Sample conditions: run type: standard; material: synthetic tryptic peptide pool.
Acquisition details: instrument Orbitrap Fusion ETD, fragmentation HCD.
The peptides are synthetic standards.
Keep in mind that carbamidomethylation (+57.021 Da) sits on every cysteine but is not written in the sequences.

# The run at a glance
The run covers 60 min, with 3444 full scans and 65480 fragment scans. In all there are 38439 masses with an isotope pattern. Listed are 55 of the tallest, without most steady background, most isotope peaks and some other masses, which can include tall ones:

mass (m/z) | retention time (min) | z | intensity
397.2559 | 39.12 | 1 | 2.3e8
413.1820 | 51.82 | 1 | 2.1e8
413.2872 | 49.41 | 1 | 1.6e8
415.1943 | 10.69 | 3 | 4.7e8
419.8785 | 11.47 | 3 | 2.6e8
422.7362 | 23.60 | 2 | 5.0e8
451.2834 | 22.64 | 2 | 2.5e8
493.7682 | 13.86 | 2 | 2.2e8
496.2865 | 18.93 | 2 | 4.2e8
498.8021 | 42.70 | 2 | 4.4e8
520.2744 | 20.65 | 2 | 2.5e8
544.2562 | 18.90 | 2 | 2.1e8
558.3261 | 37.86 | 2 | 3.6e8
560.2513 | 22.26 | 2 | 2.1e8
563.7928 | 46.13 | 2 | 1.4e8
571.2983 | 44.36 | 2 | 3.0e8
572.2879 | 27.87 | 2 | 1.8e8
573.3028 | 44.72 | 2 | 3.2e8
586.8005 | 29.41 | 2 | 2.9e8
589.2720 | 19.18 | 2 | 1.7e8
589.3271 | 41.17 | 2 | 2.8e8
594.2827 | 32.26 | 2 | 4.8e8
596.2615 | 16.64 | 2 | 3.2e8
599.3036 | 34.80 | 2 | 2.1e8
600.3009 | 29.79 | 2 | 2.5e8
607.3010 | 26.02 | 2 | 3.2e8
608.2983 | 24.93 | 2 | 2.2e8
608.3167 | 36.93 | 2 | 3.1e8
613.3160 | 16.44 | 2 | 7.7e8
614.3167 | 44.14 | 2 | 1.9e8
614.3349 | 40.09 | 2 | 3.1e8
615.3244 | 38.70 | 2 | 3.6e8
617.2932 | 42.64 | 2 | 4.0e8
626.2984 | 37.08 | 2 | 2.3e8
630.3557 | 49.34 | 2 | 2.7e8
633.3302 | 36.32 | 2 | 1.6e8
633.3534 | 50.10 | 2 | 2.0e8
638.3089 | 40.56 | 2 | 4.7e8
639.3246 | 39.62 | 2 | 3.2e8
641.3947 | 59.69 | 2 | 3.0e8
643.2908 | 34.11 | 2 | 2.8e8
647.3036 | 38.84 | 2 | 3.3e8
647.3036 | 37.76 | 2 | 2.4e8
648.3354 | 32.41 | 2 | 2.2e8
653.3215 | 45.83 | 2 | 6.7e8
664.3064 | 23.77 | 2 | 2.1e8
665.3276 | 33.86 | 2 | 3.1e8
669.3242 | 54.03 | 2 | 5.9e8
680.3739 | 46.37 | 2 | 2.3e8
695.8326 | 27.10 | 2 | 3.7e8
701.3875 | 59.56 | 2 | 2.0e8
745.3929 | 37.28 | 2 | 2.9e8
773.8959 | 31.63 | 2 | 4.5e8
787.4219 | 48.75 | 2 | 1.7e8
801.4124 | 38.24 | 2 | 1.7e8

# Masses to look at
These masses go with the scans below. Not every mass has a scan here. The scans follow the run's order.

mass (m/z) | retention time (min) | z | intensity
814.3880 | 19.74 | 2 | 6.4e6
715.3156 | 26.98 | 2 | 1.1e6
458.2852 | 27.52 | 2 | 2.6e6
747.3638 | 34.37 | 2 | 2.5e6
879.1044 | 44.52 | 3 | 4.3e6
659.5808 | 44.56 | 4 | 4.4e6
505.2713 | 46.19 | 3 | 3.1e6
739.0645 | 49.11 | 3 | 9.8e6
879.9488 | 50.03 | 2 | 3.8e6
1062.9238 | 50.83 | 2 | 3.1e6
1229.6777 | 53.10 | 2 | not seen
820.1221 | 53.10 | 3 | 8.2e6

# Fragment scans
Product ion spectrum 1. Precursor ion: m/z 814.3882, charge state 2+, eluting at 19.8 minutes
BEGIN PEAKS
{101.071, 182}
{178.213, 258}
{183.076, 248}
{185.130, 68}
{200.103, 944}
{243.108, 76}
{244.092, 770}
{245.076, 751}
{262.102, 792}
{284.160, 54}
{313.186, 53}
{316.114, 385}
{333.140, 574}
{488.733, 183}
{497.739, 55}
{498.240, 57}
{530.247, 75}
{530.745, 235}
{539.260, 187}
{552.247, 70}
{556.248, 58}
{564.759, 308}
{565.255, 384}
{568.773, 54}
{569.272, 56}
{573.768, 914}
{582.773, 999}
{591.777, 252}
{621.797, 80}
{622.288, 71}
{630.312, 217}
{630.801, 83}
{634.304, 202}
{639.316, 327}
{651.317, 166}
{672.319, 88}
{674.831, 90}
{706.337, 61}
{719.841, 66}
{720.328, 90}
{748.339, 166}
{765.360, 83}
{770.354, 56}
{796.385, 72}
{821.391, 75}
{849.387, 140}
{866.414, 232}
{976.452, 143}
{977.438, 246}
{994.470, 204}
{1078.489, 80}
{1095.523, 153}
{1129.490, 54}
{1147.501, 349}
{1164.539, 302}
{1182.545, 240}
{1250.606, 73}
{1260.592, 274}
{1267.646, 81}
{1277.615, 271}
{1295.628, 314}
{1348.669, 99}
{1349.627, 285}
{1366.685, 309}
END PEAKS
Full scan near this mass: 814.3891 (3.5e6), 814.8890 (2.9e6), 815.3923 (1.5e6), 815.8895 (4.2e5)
Peptide call: QNTLGHNTQTSIAQD (confidence 99%)
Matched peaks: a1 at 101.07; internal IA at 185.13; internal AQ at 200.10; b2 at 243.11; y2-18 at 244.09; y2-17 at 245.08; y2 at 262.10; internal IAQ at 313.19; y3-17 at 316.11; y3 at 333.14; b9-18^2+ at 488.73; b9^2+ at 497.74; b9^2+ isotope at 498.24; b10-18^2+ at 539.26; b11-18^2+ at 582.77; b11^2+ at 591.78; y6 at 634.30; b12-18^2+ at 639.32; b6 at 651.32; b13-18^2+ at 674.83; b7-17 at 748.34; b7 at 765.36; b8-17 at 849.39; b8 at 866.41; b9-18 at 976.45; y9 at 977.44; b9 at 994.47; b10-17 at 1078.49; b10 at 1095.52; b11-18 at 1164.54; b11 at 1182.55; a12 at 1267.65; b12-18 at 1277.62; b12 at 1295.63; b13-18 at 1348.67; b13-17 at 1349.63; b13 at 1366.69

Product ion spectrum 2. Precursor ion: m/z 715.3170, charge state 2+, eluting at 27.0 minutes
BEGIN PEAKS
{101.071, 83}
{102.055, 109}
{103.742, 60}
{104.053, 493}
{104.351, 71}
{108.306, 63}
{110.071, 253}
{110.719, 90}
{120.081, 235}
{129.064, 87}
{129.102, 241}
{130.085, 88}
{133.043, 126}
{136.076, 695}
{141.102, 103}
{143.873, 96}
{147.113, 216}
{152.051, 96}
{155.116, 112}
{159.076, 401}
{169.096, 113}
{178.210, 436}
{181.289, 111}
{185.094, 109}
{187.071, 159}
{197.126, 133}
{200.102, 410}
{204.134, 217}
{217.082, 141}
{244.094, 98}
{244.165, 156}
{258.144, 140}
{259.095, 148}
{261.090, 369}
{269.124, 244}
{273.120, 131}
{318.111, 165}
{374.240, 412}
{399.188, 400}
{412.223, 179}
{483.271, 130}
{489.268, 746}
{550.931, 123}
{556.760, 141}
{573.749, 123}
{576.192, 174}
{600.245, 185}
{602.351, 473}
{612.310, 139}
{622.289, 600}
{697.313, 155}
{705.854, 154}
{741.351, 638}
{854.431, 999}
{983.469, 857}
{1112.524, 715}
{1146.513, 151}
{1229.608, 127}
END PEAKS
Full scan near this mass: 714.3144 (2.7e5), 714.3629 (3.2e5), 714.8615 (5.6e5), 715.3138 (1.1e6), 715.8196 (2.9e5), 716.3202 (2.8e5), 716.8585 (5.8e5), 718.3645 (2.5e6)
Peptide call: DAMEELEEAHQK (confidence 99%)
Matched peaks: immonium Q at 101.07; immonium E at 102.06; immonium M at 104.05; immonium H at 110.07; y1-18 at 129.10; y1-17 at 130.09; y1 at 147.11; a2 at 159.08; b2 at 187.07; y2-17 at 258.14; internal EE at 259.10; internal ME at 261.09; b3 at 318.11; y3 at 412.22; y4 at 483.27; y9^2+ at 556.76; b5 at 576.19; y5 at 612.31; y10^2+ at 622.29; y6 at 741.35; y7 at 854.43; y8 at 983.47; y9 at 1112.52

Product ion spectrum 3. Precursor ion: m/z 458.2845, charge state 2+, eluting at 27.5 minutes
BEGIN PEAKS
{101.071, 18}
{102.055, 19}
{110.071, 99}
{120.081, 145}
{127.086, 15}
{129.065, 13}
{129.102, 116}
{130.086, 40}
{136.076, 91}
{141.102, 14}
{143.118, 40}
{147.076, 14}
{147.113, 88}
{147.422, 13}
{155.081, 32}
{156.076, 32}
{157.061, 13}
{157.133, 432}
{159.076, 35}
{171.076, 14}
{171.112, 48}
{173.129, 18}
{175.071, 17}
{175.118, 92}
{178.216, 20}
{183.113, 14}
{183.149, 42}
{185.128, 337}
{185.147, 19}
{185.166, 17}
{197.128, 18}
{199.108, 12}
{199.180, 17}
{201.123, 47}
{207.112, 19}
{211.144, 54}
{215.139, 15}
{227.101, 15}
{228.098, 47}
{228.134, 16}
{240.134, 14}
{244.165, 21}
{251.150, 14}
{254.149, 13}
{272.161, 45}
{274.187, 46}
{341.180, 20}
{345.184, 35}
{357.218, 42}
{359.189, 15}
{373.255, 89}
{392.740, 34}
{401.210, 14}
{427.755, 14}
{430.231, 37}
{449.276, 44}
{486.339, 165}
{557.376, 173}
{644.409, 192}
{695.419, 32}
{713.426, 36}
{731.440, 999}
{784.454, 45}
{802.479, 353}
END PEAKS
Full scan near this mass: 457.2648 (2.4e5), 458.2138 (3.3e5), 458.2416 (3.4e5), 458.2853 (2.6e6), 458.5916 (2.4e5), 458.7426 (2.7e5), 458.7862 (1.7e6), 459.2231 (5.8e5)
Peptide call: LASSALVVR (confidence 99%)
Matched peaks: internal SS-28 at 147.08; internal SS-18 at 157.06; a2 at 157.13; internal AS at 159.08; internal SS at 175.07; y1 at 175.12; b2 at 185.13; a3 at 244.17; b3-18 at 254.15; b3 at 272.16; y2 at 274.19; b4-18 at 341.18; y7-18^2+ at 357.22; b4 at 359.19; y3 at 373.26; y8-18^2+ at 392.74; b5 at 430.23; prec-18^2+ at 449.28; y4 at 486.34; y5 at 557.38; y6 at 644.41; y7-18 at 713.43; y7 at 731.44; y8 at 802.48

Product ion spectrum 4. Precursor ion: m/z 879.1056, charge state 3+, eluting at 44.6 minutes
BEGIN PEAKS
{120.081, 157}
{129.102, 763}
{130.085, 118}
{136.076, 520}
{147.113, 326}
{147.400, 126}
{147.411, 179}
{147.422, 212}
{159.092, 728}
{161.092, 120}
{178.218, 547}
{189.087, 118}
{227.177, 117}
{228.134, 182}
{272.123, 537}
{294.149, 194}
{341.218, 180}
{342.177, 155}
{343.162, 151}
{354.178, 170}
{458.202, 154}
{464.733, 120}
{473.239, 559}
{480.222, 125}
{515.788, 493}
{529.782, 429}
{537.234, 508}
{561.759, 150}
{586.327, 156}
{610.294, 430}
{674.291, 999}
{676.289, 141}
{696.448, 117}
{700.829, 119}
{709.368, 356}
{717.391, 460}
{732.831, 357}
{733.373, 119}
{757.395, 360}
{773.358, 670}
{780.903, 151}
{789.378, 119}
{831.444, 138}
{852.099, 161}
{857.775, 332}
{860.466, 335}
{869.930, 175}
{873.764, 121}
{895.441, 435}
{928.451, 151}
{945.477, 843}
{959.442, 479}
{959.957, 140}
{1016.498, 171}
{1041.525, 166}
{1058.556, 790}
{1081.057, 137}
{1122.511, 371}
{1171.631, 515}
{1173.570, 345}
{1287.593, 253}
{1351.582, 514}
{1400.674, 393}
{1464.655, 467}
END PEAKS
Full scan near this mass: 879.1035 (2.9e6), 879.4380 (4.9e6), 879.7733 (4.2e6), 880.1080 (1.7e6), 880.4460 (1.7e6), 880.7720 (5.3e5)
Peptide call: STTWKLNNLLLNDYWVHNEM[Oxidation]K (confidence 99%)
Matched peaks: y1-18 at 129.10; y1-17 at 130.09; immonium Y at 136.08; y1 at 147.11; immonium W at 159.09; a2 at 161.09; b2 at 189.09; internal LL at 227.18; internal LN at 228.13; b3-18 at 272.12; y2 at 294.15; internal NLL at 341.22; internal LNN at 342.18; internal LND at 343.16; b4-18 at 458.20; b8-17^2+ at 464.73; b8^2+ at 473.24; y7^2+ at 480.22; b9^2+ at 529.78; y4 at 537.23; y8^2+ at 561.76; b10^2+ at 586.33; y5-64 at 610.29; y5 at 674.29; y10^2+ at 676.29; y11-64^2+ at 700.83; y6-64 at 709.37; b6 at 717.39; y11^2+ at 732.83; b13^2+ at 757.40; y6 at 773.36; y12^2+ at 789.38; b7 at 831.44; prec-64^3+ at 857.78; y7-64 at 895.44; b8-17 at 928.45; b8 at 945.48; y7 at 959.44; y15^2+ at 959.96; y16^2+ at 1016.50; b9-17 at 1041.53; b9 at 1058.56; y8 at 1122.51; b10 at 1171.63; y18^2+ at 1173.57; y10 at 1351.58; y11-64 at 1400.67; y11 at 1464.66

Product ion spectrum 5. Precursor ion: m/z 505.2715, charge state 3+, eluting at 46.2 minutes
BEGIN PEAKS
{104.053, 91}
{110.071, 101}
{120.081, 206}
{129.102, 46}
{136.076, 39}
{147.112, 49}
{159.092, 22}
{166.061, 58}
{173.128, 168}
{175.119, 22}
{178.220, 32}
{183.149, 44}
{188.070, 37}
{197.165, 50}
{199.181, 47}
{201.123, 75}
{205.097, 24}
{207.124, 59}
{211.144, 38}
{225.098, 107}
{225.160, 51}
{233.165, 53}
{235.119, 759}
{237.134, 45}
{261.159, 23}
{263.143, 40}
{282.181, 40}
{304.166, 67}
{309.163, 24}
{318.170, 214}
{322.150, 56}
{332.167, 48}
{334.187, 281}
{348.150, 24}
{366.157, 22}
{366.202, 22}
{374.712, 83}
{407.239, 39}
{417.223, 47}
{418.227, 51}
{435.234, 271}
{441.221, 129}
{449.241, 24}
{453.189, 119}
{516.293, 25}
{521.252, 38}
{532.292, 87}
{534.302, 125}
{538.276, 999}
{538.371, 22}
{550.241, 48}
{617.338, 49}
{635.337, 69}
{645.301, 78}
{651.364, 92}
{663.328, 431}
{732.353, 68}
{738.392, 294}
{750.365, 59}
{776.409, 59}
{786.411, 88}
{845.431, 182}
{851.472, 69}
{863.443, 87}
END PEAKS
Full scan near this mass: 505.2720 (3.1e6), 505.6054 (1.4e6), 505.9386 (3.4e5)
Peptide call: MPHSPLISIPHVW (confidence 99%)
Matched peaks: immonium M at 104.05; immonium H at 110.07; immonium W at 159.09; internal IS-28 at 173.13; internal PL-28 at 183.15; internal IS at 201.12; y1 at 205.10; internal PH-28 at 207.12; internal PL at 211.14; internal HS at 225.10; internal PH at 235.12; internal HV at 237.13; y2 at 304.17; internal PHS at 322.15; b6^2+ at 332.17; internal PHV at 334.19; b3-18 at 348.15; b3 at 366.16; internal HSPL at 435.23; y3 at 441.22; b4 at 453.19; internal PHSPL at 532.29; y4 at 538.28; b5 at 550.24; a6 at 635.34; y5 at 651.36; b6 at 663.33; y6 at 738.39; b7 at 776.41; b8-18 at 845.43; y7 at 851.47; b8 at 863.44

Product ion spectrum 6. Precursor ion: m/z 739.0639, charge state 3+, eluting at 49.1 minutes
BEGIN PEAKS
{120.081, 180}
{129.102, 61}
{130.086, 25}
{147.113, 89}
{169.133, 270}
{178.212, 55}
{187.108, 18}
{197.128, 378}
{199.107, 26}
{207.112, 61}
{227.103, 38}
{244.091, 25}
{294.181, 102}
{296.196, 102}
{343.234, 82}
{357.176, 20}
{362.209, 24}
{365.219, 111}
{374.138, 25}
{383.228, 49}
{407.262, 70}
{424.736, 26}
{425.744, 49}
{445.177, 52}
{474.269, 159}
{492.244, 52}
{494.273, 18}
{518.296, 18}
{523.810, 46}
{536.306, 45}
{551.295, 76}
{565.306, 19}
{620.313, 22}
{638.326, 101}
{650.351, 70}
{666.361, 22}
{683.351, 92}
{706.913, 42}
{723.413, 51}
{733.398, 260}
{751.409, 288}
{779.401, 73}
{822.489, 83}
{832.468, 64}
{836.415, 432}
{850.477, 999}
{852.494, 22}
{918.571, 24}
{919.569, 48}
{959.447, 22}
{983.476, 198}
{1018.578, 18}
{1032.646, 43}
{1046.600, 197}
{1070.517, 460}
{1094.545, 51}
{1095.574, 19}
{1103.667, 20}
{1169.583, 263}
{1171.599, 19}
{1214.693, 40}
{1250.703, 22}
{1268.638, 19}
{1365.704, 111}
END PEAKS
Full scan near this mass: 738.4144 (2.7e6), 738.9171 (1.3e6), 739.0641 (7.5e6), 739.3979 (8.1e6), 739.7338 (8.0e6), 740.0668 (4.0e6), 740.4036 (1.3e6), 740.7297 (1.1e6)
Peptide call: ALTHGASLVPVVSFGENELFK (confidence 99%)
Matched peaks: immonium F at 120.08; y1-18 at 129.10; y1-17 at 130.09; y1 at 147.11; internal VP-28 at 169.13; internal VS at 187.11; internal VP at 197.13; internal EN at 244.09; y2 at 294.18; internal VPV at 296.20; internal NEL at 357.18; internal PVVS at 383.23; y3 at 407.26; b9^2+ at 425.74; b10^2+ at 474.27; y8^2+ at 492.24; y4-18 at 518.30; b11^2+ at 523.81; y4 at 536.31; b6 at 551.30; b7-18 at 620.31; b7 at 638.33; y5 at 650.35; y12^2+ at 683.35; a8 at 723.41; b8 at 751.41; y6 at 779.40; a9 at 822.49; b9-18 at 832.47; y7 at 836.42; b9 at 850.48; y8 at 983.48; b11 at 1046.60; y9 at 1070.52; y10 at 1169.58; b13-18 at 1214.69; y11 at 1268.64; y12 at 1365.70

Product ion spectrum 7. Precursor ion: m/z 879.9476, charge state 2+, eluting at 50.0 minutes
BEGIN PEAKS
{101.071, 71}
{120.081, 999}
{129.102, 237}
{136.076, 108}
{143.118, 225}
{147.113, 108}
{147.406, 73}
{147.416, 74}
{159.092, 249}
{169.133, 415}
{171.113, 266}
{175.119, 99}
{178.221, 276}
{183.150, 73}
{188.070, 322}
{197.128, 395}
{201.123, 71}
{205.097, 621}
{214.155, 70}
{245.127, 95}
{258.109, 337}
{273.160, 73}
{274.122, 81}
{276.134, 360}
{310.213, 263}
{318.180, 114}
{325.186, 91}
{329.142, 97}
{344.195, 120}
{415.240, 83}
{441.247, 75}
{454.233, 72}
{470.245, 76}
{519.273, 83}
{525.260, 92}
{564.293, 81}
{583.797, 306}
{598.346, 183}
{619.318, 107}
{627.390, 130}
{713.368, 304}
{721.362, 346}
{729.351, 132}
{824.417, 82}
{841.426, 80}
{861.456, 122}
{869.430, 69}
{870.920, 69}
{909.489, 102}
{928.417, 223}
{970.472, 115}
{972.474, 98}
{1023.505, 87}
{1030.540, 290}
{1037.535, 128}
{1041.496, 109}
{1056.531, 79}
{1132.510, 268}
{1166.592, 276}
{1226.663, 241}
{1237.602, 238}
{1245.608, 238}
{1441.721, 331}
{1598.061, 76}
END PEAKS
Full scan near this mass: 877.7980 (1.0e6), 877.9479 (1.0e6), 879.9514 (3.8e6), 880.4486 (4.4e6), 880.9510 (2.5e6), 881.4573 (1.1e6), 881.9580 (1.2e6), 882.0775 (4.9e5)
Peptide call: GIFPVLCKDPVQEAW (confidence 99%)
Matched peaks: immonium Q at 101.07; immonium F at 120.08; a2 at 143.12; immonium W at 159.09; internal PV-28 at 169.13; b2 at 171.11; internal PV at 197.13; y1 at 205.10; internal FP at 245.13; internal QE at 258.11; internal LC at 274.12; y2 at 276.13; internal PVL at 310.21; b3 at 318.18; internal PVQ at 325.19; internal QEA at 329.14; internal FPV at 344.20; b4 at 415.24; internal PVQE at 454.23; internal PVLC at 470.25; internal PVQEA at 525.26; b10^2+ at 564.29; internal PVLCK at 598.35; b6 at 627.39; internal PVLCKD at 713.37; y12^2+ at 721.36; y6 at 729.35; y8 at 972.47; b9 at 1030.54; y9 at 1132.51; b11 at 1226.66; y10 at 1245.61; y12 at 1441.72

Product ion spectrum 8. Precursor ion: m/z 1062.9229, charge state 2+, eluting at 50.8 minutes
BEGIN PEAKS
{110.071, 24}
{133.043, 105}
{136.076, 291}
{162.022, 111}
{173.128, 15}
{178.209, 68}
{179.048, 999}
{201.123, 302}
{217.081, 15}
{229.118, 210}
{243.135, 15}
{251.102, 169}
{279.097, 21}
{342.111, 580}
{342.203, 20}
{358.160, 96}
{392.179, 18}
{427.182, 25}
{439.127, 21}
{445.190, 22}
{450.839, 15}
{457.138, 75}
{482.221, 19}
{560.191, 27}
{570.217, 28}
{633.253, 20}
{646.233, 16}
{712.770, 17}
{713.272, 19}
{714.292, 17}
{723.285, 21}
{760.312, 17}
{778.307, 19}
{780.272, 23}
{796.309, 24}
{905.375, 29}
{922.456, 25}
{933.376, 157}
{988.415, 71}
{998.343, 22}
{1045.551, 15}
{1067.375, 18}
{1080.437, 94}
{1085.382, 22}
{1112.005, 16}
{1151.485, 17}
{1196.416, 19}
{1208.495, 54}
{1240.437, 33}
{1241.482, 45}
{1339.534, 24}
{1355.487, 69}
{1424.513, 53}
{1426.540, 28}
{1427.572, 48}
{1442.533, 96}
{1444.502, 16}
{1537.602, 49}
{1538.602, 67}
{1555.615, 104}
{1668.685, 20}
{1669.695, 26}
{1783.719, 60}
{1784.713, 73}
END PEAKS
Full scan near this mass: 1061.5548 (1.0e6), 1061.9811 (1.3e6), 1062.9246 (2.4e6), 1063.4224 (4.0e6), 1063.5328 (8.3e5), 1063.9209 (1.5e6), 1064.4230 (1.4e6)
Peptide call: DLESMGYHFCDSLLDYC (confidence 99%)
Matched peaks: immonium H at 110.07; immonium C(cam) at 133.04; immonium Y at 136.08; y1 at 179.05; a2 at 201.12; internal ES at 217.08; b2 at 229.12; internal LE at 243.14; internal DY-28 at 251.10; internal DY at 279.10; y2 at 342.11; internal LLD at 342.20; b3 at 358.16; internal LDY at 392.18; b4-18 at 427.18; y3-18 at 439.13; b4 at 445.19; y3 at 457.14; internal HFCD at 560.19; y4 at 570.22; b6 at 633.25; b12-18^2+ at 712.77; b12-18^2+ isotope at 713.27; b13^2+ at 778.31; b7 at 796.31; a8 at 905.38; b8 at 933.38; b9 at 1080.44; b11 at 1355.49; b12-18 at 1424.51; b12 at 1442.53; b13-18 at 1537.60; b13-18 isotope at 1538.60; b13 at 1555.62; b14 at 1668.69; b14 isotope at 1669.70; b15 at 1783.72; b15 isotope at 1784.71

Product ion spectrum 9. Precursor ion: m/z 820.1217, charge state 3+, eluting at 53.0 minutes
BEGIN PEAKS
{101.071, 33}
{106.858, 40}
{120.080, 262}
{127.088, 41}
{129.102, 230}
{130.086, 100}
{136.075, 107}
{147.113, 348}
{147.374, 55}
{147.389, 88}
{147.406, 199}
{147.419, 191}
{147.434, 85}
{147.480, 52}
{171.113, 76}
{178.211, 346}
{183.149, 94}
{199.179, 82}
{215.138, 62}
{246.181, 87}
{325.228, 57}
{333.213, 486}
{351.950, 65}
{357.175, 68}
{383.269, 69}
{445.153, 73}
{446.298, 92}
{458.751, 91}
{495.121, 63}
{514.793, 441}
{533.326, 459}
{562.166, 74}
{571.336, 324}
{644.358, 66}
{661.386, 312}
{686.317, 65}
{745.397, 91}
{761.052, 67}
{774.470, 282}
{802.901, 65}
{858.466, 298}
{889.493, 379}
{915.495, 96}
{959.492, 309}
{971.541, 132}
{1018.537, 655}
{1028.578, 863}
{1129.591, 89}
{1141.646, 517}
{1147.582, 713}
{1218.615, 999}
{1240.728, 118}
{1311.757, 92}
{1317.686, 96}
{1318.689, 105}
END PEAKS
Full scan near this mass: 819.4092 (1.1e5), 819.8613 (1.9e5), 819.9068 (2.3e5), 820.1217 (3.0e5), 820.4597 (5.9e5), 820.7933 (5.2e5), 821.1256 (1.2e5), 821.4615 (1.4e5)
Peptide call: VKQM[Oxidation]IEIIGLVAEEDLQSLSVK (confidence 99%)
Matched peaks: immonium Q at 101.07; y1-18 at 129.10; y1-17 at 130.09; y1 at 147.11; internal IG at 171.11; y4-17^2+ at 215.14; y2 at 246.18; y3 at 333.21; internal DLQ at 357.18; internal IGLV at 383.27; internal AEED at 445.15; y4 at 446.30; b9^2+ at 514.79; y5 at 533.33; b10^2+ at 571.34; y6-17 at 644.36; y6 at 661.39; b6 at 745.40; y7 at 774.47; b7 at 858.47; y8 at 889.49; y9 at 1018.54; b9 at 1028.58; b10 at 1141.65; y10 at 1147.58; y11 at 1218.62; b11 at 1240.73; b12 at 1311.76; y12 at 1317.69; y12 isotope at 1318.69

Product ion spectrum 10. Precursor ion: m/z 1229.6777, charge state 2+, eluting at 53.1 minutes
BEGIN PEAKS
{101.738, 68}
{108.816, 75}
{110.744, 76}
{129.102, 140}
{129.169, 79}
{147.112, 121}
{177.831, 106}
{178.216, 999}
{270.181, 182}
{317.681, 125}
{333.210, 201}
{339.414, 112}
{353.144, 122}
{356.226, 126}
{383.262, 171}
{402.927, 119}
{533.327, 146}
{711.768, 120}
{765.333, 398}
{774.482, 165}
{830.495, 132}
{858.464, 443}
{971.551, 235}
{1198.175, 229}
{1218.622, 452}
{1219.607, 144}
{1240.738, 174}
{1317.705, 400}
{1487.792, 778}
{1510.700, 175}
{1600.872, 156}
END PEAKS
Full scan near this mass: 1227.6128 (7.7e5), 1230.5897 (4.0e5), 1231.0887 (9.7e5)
Same neutral mass as scan 9, at another charge and at about the same time. Shared peaks include that scan's b7, b11, y1, y3, y5, y7, y11 and y12.
Peptide call: VKQM[Oxidation]IEIIGLVAEEDLQSLSVK (confidence 90%)
Matched peaks: y1-18 at 129.10; y1 at 147.11; internal GLV at 270.18; y3 at 333.21; b3 at 356.23; internal IGLV at 383.26; y5 at 533.33; y7 at 774.48; b7 at 858.46; b8 at 971.55; y11 at 1218.62; y11 isotope at 1219.61; b11 at 1240.74; y12 at 1317.71; y14 at 1487.79; y15 at 1600.87

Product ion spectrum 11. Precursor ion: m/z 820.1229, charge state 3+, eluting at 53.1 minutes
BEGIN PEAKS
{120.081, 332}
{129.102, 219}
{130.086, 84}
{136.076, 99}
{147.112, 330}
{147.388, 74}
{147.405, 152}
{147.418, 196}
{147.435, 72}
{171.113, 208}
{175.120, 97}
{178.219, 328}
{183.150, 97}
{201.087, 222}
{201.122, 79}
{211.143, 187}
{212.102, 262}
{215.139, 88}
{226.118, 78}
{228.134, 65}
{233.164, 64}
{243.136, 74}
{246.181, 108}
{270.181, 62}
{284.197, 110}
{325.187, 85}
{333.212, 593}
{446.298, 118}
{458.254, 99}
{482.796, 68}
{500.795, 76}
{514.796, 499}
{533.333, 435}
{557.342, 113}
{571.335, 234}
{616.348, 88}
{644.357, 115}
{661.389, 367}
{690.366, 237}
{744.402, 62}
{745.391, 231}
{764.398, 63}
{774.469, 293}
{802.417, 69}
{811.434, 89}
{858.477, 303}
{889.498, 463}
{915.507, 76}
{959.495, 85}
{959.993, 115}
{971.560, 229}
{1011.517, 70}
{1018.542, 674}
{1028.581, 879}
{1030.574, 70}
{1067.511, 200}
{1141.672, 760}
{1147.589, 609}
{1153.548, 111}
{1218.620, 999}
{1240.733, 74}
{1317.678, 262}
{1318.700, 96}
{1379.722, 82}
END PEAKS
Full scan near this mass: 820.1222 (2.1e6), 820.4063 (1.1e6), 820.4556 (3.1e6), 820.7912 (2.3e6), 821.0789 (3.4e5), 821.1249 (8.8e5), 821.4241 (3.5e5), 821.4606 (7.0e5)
The same precursor as scan 9 and at about the same time. Shared peaks include that scan's y5, y6, y7, y8, y9, y10, y11 and y12.
Peptide call: VKQM[Oxidation]IEIIGLVAEEDLQSLSVK (confidence 99%)
Matched peaks: y1-18 at 129.10; y1-17 at 130.09; y1 at 147.11; internal IG at 171.11; internal AE at 201.09; internal SL at 201.12; b2-17 at 211.14; y4-17^2+ at 215.14; internal IE at 243.14; y2 at 246.18; internal GLV at 270.18; internal IIG at 284.20; y3 at 333.21; y4 at 446.30; b9^2+ at 514.80; y5 at 533.33; b10^2+ at 571.34; b5 at 616.35; y6-17 at 644.36; y6 at 661.39; y14^2+ at 744.40; b6 at 745.39; y7 at 774.47; b7 at 858.48; y8 at 889.50; b8 at 971.56; y9 at 1018.54; b9 at 1028.58; b10 at 1141.67; y10 at 1147.59; y11 at 1218.62; b11 at 1240.73; y12 at 1317.68; y12 isotope at 1318.70

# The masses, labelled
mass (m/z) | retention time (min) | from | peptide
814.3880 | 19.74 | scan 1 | QNTLGHNTQTSIAQD
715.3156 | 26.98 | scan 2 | DAMEELEEAHQK
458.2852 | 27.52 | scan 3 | LASSALVVR
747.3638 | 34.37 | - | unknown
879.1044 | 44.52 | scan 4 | STTWKLNNLLLNDYWVHNEM[Oxidation]K
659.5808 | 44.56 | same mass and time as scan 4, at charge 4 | STTWKLNNLLLNDYWVHNEM[Oxidation]K
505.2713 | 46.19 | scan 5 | MPHSPLISIPHVW
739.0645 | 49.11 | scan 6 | ALTHGASLVPVVSFGENELFK
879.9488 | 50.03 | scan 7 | GIFPVLCKDPVQEAW
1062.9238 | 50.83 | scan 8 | DLESMGYHFCDSLLDYC
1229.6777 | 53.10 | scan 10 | VKQM[Oxidation]IEIIGLVAEEDLQSLSVK
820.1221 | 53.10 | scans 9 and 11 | VKQM[Oxidation]IEIIGLVAEEDLQSLSVK